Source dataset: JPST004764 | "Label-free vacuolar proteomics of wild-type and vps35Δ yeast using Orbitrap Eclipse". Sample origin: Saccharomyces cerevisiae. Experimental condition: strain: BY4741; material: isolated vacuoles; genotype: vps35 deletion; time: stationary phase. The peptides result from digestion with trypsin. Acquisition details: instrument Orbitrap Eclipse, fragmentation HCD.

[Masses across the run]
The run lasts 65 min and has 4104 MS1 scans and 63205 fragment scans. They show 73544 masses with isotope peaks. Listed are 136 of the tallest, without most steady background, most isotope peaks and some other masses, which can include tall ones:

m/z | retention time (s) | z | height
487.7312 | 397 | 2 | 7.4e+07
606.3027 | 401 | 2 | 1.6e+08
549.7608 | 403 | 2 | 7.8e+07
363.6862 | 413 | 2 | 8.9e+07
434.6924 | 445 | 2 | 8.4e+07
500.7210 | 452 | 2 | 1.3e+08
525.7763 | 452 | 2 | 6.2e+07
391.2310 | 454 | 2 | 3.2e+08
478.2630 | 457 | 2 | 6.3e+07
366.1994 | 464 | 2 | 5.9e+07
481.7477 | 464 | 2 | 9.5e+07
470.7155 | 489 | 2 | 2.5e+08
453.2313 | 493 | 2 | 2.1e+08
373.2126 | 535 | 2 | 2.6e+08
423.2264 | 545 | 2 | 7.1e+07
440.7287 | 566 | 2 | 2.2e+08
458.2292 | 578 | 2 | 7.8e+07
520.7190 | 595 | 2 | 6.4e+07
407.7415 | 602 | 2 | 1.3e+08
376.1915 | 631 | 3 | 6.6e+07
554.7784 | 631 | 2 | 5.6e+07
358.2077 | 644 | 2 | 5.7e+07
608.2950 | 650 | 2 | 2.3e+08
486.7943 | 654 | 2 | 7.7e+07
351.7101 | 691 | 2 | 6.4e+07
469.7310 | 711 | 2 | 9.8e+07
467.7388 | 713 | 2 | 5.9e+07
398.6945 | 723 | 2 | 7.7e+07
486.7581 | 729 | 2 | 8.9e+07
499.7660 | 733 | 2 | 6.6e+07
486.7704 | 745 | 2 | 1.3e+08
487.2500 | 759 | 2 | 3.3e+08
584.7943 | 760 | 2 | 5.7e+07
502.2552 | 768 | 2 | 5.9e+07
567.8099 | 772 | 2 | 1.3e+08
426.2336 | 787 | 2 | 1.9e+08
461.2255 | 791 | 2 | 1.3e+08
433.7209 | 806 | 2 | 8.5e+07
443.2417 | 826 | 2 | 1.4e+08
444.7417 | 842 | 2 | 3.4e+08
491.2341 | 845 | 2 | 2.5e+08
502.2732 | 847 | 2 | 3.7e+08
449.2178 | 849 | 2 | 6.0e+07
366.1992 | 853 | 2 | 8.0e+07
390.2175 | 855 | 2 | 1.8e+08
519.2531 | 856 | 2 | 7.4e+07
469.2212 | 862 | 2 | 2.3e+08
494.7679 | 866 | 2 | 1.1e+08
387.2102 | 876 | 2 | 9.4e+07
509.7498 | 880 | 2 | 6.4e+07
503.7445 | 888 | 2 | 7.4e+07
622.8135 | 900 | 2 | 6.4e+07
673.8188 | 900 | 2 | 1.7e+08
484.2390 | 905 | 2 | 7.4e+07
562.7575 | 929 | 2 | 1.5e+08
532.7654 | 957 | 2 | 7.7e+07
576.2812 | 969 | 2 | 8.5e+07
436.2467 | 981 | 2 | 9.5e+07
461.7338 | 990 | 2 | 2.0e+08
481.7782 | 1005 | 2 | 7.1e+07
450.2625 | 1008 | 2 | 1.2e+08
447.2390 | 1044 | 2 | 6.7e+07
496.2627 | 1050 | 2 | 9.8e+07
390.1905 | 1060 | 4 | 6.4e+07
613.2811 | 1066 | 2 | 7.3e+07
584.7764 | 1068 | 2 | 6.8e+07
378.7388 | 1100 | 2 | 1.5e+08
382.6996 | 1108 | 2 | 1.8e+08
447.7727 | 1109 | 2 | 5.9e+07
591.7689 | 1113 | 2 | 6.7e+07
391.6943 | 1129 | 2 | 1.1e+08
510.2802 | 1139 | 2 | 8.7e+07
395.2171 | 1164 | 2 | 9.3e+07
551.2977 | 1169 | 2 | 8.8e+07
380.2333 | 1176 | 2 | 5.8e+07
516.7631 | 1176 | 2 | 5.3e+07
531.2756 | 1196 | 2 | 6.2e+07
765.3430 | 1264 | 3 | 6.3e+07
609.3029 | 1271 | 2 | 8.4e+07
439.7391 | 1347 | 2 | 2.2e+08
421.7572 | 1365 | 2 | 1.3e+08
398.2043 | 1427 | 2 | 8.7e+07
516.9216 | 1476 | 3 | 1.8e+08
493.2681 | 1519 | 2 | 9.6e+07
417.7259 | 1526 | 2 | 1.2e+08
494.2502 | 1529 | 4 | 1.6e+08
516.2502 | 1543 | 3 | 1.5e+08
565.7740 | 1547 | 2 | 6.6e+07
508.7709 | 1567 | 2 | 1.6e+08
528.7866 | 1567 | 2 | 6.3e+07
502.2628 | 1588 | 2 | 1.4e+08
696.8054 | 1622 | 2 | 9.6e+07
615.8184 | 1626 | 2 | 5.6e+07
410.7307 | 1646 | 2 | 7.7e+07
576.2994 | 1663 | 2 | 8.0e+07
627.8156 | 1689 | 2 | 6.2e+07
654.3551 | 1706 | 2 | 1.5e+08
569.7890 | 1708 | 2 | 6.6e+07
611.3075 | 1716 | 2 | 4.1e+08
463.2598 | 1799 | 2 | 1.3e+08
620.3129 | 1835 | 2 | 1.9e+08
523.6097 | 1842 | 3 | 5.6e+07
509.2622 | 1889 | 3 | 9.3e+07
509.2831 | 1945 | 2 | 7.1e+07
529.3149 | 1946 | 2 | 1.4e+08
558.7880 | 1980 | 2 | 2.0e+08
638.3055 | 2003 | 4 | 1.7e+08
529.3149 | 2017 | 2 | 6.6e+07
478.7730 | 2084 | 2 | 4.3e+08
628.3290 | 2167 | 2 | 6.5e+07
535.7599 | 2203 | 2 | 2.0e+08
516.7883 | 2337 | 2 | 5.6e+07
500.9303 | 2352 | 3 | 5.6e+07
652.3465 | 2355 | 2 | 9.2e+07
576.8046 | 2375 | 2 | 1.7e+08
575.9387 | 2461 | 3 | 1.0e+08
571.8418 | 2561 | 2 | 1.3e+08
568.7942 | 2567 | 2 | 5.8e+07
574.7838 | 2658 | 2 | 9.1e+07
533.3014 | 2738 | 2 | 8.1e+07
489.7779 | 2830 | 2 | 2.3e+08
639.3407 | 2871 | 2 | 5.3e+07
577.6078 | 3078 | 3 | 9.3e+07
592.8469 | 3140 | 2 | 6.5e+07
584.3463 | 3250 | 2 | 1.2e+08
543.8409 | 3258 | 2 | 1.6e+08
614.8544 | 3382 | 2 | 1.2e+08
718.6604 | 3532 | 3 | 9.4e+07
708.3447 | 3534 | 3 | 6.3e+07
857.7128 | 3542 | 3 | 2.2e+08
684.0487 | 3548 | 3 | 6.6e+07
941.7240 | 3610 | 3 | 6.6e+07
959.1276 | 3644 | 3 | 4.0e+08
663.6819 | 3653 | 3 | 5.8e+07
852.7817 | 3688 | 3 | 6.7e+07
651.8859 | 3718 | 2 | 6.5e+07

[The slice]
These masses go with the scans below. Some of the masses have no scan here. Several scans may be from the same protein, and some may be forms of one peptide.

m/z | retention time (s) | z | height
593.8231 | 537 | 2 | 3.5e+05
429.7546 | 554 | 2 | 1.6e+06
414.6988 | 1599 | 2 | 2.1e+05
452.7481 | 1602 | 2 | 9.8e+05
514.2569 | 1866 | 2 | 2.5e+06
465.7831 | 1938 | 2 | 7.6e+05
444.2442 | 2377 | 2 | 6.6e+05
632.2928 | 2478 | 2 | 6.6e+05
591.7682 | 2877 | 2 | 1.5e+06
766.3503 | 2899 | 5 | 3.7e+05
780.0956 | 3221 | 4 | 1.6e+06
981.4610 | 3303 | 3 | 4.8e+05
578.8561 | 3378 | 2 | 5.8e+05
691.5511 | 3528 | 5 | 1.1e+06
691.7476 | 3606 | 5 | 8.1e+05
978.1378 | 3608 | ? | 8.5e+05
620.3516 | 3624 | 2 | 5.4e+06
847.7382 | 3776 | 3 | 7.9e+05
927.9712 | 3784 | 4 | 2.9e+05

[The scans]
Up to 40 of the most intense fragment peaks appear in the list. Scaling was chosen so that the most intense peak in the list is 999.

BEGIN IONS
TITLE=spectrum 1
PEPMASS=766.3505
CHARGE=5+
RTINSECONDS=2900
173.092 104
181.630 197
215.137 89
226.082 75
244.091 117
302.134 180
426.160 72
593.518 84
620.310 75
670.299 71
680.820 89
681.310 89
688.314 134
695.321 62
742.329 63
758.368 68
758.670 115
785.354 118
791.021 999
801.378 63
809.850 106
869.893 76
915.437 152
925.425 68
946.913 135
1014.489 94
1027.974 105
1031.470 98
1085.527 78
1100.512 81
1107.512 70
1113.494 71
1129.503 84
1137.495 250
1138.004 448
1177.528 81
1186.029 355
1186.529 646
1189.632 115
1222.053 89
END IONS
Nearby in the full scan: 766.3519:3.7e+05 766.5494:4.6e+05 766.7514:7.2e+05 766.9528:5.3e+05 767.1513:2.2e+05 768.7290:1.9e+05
Annotation:
ion	m/z
y10++	680.82
y12++ +EE	809.85
y16++	1031.47
y18++ +PD	1137.50
y18+++	758.67
y19++ +P	1186.03
y19+++	791.02
b2+ +TA	173.09
b3+ +E	302.13
b7+	688.31
b9+ +IN	915.44
y19-NH3++	1177.53
b7-H2O+	670.30
int. EN-H2O	226.08
int. EN	244.09
y18++ iso1	1138.00
y19++ iso1	1186.53
Sequences that fit:
1) TAEIGSEINVENEAPPDGLSWEEWHMDHEHQLK (90%)

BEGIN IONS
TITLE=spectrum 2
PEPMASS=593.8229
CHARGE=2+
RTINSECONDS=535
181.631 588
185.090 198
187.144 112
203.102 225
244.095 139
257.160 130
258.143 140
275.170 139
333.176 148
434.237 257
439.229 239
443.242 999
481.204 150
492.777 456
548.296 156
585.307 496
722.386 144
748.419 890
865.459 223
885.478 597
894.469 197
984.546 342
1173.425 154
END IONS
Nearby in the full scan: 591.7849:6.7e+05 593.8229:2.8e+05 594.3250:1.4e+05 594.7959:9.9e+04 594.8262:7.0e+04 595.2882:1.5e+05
Annotation:
ion	m/z
y2+ +QK	275.17
y7+	748.42
y8+ +H	885.48
y8++	443.24
y9+ +V	984.55
y9++	492.78
b2+ +TT	203.10
b4+ +VH	439.23
y2-H2O+	257.16
y2-NH3+	258.14
y8-H2O++	434.24
b2-H2O+	185.09
b7-H2O+	722.39
b9-H2O+	894.47
prec-NH3++	585.31
Sequences that fit:
1) TTVHSLTATQK (99%)

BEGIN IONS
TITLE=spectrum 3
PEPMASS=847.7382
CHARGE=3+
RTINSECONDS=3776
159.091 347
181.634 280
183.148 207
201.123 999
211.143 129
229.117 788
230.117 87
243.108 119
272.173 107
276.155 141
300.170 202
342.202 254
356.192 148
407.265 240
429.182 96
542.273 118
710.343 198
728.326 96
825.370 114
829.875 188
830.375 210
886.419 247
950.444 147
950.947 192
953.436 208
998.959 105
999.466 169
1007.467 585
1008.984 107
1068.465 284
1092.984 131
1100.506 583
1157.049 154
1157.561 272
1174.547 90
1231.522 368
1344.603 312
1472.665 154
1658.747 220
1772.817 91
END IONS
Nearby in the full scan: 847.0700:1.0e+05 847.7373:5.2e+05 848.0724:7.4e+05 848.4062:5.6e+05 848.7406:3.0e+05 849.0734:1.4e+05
Annotation:
ion	m/z
y2+ +EK	276.16
y5+ +YRD	710.34
y6+ +D	825.37
y7+ +Q	953.44
y8+ +D	1068.47
y9+ +Y	1231.52
y10+ +L	1344.60
y11+ +Q	1472.67
y12+ +W	1658.75
y12++	829.88
y13++ +L	886.42
y14++ +Q	950.44
y15++ +N	1007.47
y16++ +W	1100.51
y17++ +L	1157.05
b2+ +DL	229.12
b3+ +L	342.20
y11-NH3++	728.33
y15-NH3++	998.96
a2+	201.12
int. NQ	243.11
int. LW-CO	272.17
int. LW	300.17
int. NQL	356.19
int. LWNQ	542.27
Imm-W	159.09
y12++ iso1	830.38
y14++ iso1	950.95
y15-NH3++ iso1	999.47
Sequences that fit:
1) DLLWNQLWQLYDQDYRDEK (99%)

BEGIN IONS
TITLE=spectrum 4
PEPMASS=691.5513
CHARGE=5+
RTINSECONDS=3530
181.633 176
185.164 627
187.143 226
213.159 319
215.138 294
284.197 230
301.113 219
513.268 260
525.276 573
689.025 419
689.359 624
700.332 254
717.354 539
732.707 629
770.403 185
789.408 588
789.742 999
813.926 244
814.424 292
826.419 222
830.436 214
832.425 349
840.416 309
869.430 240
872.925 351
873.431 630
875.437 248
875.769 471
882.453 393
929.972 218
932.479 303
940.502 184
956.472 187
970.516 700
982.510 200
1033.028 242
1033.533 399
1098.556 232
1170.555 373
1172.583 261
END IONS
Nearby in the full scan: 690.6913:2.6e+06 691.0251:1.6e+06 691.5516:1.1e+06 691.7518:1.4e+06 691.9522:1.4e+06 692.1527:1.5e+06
Annotation:
ion	m/z
y5+	525.28
y8+ +TVD	840.42
y14++	770.40
y15++ +S	813.93
y16++ +H	882.45
y18++ +TV	982.51
y19++ +T	1033.03
y19+++	689.03
y20++ +M	1098.56
y20+++	732.71
y22+++ +GL	789.41
y23+++ +E	832.43
y24+++ +E	875.44
b2+ +VI	213.16
b5+ +NDA	513.27
b7+ +FG	717.35
b8+ +I	830.44
b7-NH3+	700.33
a2+	185.16
a7+	689.36
int. LT-CO	187.14
int. LT	215.14
int. NDA	301.11
y22+++ iso1	789.74
y15++ iso1	814.42
y24+++ iso1	875.77
y19++ iso1	1033.53
Sequences that fit:
1) VINDAFGIEEGLMTTVHSLTATQK[Carbamidomethyl]TVDGPSHK (35%)

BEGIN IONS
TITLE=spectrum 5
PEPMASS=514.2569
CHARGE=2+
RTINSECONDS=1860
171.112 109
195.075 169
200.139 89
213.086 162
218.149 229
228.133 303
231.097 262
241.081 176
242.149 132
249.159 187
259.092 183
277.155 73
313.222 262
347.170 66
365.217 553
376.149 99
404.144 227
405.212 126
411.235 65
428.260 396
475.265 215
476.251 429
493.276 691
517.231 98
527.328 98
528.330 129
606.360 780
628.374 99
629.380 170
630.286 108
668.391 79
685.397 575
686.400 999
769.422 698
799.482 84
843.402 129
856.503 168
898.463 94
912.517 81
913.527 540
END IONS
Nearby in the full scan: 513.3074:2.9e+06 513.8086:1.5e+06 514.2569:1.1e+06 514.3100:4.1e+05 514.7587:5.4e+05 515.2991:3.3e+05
Annotation:
ion	m/z
y2+ +AK	218.15
y3+ +F	365.22
y4+ +Q	493.28
y5+ +L	606.36
y6+ +Y	769.42
y7+ +E	898.46
b2+ +EE	259.09
y2-H2O+	200.14
y4-H2O+	475.27
y4-NH3+	476.25
b2-H2O+	241.08
b3-H2O+	404.14
b4-H2O+	517.23
a2+	231.10
int. LQ	242.15
int. YL-CO	249.16
int. YL	277.16
int. QFA	347.17
int. YLQ	405.21
Sequences that fit:
1) EEYLQFAK (99%)

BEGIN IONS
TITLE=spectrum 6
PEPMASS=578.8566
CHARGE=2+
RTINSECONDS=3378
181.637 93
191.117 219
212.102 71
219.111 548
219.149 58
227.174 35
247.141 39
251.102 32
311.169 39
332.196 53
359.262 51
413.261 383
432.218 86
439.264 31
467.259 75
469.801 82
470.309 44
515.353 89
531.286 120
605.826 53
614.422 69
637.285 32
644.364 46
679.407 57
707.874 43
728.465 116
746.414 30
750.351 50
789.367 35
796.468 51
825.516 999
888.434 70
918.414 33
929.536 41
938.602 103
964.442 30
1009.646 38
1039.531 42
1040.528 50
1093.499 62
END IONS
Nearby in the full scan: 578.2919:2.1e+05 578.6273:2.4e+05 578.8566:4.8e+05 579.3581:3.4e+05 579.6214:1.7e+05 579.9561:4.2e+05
Annotation:
ion	m/z
y3+ +LVK	359.26
y5+ +GV	515.35
y6+ +V	614.42
y7+ +N	728.47
y8+ +P	825.52
y8++	413.26
y9+ +L	938.60
y9++	469.80
y10+ +A	1009.65
b2+ +FA	219.11
b3+ +L	332.20
a2+	191.12
int. PN	212.10
int. PNV	311.17
int. PNVGV	467.26
Sequences that fit:
1) FALPNVGVLVK (99%)

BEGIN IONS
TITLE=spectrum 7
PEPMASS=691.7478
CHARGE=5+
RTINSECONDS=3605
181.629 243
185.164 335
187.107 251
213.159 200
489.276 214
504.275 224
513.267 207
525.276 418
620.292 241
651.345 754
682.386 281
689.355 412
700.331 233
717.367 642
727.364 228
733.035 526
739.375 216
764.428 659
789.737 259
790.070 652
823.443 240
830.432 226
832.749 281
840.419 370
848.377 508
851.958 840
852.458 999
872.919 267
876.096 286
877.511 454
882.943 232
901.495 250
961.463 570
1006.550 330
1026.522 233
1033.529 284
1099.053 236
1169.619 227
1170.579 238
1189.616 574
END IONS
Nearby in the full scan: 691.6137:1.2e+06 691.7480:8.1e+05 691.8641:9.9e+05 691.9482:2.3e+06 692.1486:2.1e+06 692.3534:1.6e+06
Annotation:
ion	m/z
y5+	525.28
y7+ +VD	739.38
y8+ +T	840.42
y9+ +K[Carboxymethyl]	1026.52
y16++	882.94
y19++ +TTV	1033.53
y19+++	689.36
y20++ +M	1099.05
y20+++	733.04
y22+++ +GL	789.74
y23+++ +E	832.75
b2+ +VI	213.16
b5+ +NDA	513.27
b8+ +FGI	830.43
b7-NH3+	700.33
a2+	185.16
y22+++ iso1	790.07
Sequences that fit:
1) VINDAFGIEEGLMTTVHSLTATQK[Carboxymethyl]TVDGPSHK (40%)

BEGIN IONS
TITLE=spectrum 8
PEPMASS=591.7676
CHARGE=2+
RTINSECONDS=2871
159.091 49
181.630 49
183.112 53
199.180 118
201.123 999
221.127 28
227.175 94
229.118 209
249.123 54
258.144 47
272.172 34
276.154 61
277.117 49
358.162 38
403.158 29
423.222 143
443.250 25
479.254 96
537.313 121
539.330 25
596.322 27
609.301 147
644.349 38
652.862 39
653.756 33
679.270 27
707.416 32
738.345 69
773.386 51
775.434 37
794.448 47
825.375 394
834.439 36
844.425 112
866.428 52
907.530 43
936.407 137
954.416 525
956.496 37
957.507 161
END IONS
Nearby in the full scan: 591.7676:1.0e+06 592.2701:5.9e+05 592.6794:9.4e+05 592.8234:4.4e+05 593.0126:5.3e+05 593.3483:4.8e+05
Annotation:
ion	m/z
y2+ +EK	276.15
y3+ +F	423.22
y4+ +W	609.30
y5+ +E	738.35
y6+ +S	825.38
y7+ +E	954.42
b2+ +DL	229.12
b3+ +E	358.16
y2-H2O+	258.14
y7-H2O+	936.41
a2+	201.12
int. FE-CO	249.12
int. FE	277.12
int. SEW	403.16
Imm-W	159.09
Sequences that fit:
1) DLESEWFEK (99%)

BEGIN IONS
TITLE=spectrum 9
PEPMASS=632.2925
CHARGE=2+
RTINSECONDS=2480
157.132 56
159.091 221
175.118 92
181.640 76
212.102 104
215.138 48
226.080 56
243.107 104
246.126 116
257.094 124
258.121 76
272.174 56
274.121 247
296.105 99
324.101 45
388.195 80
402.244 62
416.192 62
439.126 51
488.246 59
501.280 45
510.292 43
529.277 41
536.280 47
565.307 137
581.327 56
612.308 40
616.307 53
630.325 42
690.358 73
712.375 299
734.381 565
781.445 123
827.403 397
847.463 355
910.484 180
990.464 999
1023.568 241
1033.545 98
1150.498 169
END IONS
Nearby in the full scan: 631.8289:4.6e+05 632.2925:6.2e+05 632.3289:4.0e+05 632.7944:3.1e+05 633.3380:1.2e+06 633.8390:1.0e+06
Annotation:
ion	m/z
y1+ +R	175.12
y3+ +QV	402.24
y4+ +Y	565.31
y5+ +F	712.38
y6+ +D	827.40
y7+ +Y	990.46
y8+ +C[Carbamidomethyl]	1150.50
b2+ +LC[Carbamidomethyl]	274.12
a2+	246.13
int. C[Carbamidomethyl]Y-CO	296.11
int. C[Carbamidomethyl]Y	324.10
int. C[Carbamidomethyl]YD	439.13
Sequences that fit:
1) LC[Carbamidomethyl]YDFYQVR (99%)
Another precursor seems to contribute: GTAWLTPPTYR [z=2] - b4+ 416.19, b5+ 529.28, y4+ 536.28, b6+ 630.33, y6+ 734.38, y7+ 847.46, y8+ 1033.55

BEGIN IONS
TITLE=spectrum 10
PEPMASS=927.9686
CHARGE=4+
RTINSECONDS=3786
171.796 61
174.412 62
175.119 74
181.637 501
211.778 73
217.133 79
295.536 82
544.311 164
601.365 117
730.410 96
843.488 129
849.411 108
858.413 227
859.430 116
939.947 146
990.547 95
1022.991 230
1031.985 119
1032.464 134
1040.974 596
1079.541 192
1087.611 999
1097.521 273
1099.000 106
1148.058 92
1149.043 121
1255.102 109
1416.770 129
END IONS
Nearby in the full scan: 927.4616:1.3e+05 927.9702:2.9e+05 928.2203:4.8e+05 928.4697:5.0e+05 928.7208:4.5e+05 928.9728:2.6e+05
Annotation:
ion	m/z
y1+ +R	175.12
y5+	601.37
y6+ +E	730.41
y7+ +L	843.49
y9+ +PF	1087.61
y9++	544.31
y12+ +TDL	1416.77
b15++	858.41
b16++ +Y	939.95
b18++ +SD	1040.97
b19++ +L	1097.52
b15-H2O++	849.41
b18-NH3++	1032.46
Sequences that fit:
1) DWNVIVNHHLQNSSAYSDLVTDLPFLELEIAR (90%)

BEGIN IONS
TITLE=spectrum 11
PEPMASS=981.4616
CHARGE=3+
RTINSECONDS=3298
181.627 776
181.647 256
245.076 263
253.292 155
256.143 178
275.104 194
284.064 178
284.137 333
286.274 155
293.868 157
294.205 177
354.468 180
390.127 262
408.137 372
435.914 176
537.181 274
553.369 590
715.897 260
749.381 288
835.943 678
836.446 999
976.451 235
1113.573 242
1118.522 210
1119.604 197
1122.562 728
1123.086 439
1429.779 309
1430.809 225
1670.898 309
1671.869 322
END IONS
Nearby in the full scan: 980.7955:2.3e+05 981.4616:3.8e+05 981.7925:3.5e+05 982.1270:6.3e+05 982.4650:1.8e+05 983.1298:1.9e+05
Annotation: no ion series assigned
Sequences that fit: unidentified

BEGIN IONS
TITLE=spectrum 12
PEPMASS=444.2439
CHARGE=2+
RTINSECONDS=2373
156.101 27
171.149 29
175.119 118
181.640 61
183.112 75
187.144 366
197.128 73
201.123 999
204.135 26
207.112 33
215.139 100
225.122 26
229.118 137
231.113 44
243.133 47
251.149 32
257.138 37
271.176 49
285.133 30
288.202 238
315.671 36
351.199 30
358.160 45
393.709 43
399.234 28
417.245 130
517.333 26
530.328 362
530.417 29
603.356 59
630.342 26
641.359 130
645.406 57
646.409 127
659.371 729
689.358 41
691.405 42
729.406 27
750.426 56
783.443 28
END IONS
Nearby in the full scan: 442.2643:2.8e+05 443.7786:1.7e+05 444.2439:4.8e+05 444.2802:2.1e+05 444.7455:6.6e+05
Annotation:
ion	m/z
y1+ +R	175.12
y2+ +L	288.20
y3+ +E	417.25
y4+ +L	530.33
y5+ +E	659.37
b2+ +DL	229.12
b3+ +E	358.16
y2-NH3+	271.18
y3-H2O+	399.23
y5-H2O+	641.36
a2+	201.12
int. LE-CO	215.14
int. LE-H2O	225.12
int. LE	243.13
Sequences that fit:
1) DLELELR (99%)

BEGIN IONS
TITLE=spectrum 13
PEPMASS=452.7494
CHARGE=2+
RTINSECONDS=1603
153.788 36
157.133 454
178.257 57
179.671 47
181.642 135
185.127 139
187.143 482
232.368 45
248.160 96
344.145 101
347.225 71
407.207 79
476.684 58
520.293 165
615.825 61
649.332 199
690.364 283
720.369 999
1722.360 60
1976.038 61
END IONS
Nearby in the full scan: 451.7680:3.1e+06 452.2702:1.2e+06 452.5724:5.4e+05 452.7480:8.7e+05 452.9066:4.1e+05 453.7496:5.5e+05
Annotation:
ion	m/z
y3+ +MTR	407.21
y4+ +L	520.29
y5+ +E	649.33
y6+ +A	720.37
b2+ +AI	185.13
a2+	157.13
Sequences that fit:
1) AIAELMTR (99%)

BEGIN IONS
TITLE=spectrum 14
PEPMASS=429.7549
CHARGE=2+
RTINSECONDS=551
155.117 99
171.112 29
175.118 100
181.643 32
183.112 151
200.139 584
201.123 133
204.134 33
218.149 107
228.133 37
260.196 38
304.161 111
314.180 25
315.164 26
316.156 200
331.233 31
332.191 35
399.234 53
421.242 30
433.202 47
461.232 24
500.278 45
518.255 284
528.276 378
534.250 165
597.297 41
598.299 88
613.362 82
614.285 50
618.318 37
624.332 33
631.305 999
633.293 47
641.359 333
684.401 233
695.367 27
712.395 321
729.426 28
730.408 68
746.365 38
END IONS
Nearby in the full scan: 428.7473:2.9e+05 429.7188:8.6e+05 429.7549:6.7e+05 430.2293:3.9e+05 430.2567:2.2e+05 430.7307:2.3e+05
Annotation:
ion	m/z
y2+ +AK	218.15
y3+ +L	331.23
b3+ +RLE	399.23
b4+ +E	528.28
b5+ +L	641.36
b6+ +A	712.40
y2-H2O+	200.14
y2-NH3+	201.12
b5-NH3+	624.33
b6-NH3+	695.37
a4+	500.28
a5+	613.36
a6+	684.40
prec-NH3++	421.24
Sequences that fit:
1) RLEELAK (90%)

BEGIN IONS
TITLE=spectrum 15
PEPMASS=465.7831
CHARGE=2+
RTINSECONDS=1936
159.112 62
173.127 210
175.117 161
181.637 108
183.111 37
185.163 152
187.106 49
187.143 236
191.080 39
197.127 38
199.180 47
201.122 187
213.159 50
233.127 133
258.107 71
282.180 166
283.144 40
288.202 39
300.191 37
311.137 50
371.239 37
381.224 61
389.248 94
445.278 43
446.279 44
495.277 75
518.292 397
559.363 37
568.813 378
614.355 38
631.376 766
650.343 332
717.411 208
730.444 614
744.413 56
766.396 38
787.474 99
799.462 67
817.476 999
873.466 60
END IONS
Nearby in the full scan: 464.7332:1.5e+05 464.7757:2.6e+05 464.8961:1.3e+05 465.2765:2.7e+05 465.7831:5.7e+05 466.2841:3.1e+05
Annotation:
ion	m/z
y1+ +R	175.12
y2+ +I	288.20
y3+ +T	389.25
y4+ +E	518.29
y5+ +I	631.38
y6+ +V	730.44
y7+ +S	817.48
b2+ +IS	201.12
b3+ +V	300.19
y3-H2O+	371.24
y5-NH3+	614.36
y7-H2O+	799.46
b2-H2O+	183.11
b3-H2O+	282.18
a2+	173.13
int. SV-CO	159.11
int. VI-CO	185.16
int. SV	187.11
int. VI	213.16
Sequences that fit:
1) ISVIETIR (99%)

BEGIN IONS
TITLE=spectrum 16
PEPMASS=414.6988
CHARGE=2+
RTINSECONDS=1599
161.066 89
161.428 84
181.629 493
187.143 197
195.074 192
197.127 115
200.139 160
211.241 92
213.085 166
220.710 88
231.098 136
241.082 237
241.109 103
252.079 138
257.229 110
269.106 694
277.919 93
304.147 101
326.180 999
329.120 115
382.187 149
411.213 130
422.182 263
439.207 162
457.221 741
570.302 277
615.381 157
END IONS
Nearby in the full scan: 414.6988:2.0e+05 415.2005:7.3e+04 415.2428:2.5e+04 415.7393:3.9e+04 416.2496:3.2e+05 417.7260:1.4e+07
Annotation:
ion	m/z
y3+ +HGL	326.18
y4+ +M	457.22
y5+ +I	570.30
b2-H2O+	241.08
a2+	231.10
Sequences that fit:
1) EEIMHGL (95%)

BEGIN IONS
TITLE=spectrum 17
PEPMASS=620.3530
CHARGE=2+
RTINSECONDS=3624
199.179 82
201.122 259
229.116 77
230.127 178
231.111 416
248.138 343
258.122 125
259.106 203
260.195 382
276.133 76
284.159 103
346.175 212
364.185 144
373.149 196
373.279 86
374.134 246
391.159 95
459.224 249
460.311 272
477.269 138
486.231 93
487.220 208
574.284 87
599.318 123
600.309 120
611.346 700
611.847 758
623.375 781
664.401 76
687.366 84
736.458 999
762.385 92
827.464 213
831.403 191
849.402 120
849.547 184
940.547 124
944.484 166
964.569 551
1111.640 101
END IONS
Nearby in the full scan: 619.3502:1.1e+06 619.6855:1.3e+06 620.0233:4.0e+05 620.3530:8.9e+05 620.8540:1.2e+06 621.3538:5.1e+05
Annotation:
ion	m/z
y2+ +IK	260.20
y3+ +I	373.28
y4+ +S	460.31
y5+ +Y	623.38
y6+ +I	736.46
y7+ +I	849.55
y8+ +D	964.57
y9+ +F	1111.64
b2+ +QF	276.13
b3+ +D	391.16
b2-H2O+	258.12
b2-NH3+	259.11
b3-H2O+	373.15
b3-NH3+	374.13
b4-H2O+	486.23
b4-NH3+	487.22
b5-H2O+	599.32
b6-H2O+	762.39
a2+	248.14
prec-H2O++	611.35
int. SI	201.12
int. DI	229.12
int. IYS-H2O	346.18
int. IYS	364.19
int. IIYS	477.27
prec-H2O++ iso1	611.85
Sequences that fit:
1) QFDIIYSIIK (99%)

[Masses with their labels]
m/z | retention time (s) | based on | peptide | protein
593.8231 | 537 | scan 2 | TTVHSLTATQK | TDH3
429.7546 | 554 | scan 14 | RLEELAK | IOC2
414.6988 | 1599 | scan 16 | EEIMHGL | RPN5
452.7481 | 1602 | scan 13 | AIAELMTR | IOC2
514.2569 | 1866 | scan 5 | EEYLQFAK | SSP120
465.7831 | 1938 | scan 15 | ISVIETIR | RPN5
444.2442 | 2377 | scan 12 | DLELELR | IOC2
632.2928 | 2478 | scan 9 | LC[Carbamidomethyl]YDFYQVR | YPR114W
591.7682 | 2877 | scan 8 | DLESEWFEK | IOC2
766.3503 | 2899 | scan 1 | TAEIGSEINVENEAPPDGLSWEEWHMDHEHQLK | SSP120
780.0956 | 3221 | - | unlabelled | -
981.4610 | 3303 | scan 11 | unlabelled | -
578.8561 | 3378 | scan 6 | FALPNVGVLVK | IOC2
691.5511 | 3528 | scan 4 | VINDAFGIEEGLMTTVHSLTATQK[Carbamidomethyl]TVDGPSHK (only a guess) | TDH3, if the peptide is right
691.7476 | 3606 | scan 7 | VINDAFGIEEGLMTTVHSLTATQK[Carboxymethyl]TVDGPSHK (only a guess) | TDH3, if the peptide is right
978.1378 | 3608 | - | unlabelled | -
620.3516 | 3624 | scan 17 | QFDIIYSIIK | IOC2
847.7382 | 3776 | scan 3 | DLLWNQLWQLYDQDYRDEK | IOC2
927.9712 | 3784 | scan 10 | DWNVIVNHHLQNSSAYSDLVTDLPFLELEIAR | IOC2

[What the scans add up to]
- Scans 1 and 5: 2 peptides of Protein SSP120 (SSP120, P39931). These scans cover residues 21-53 and 131-138 of its 234 residues.
- Scans 3, 6, 8, 10, 12, 13, 14 and 17: 8 peptides of ISWI one complex protein 2 (IOC2, Q12072). These scans cover residues 158-199, 240-250, 365-372, 390-398, 422-440, 661-667 and 700-706 of its 812 residues.
- Scans 15 and 16: 2 peptides of 26S proteasome regulatory subunit RPN5 (RPN5, Q12250). These scans cover residues 116-123 and 436-442 of its 445 residues.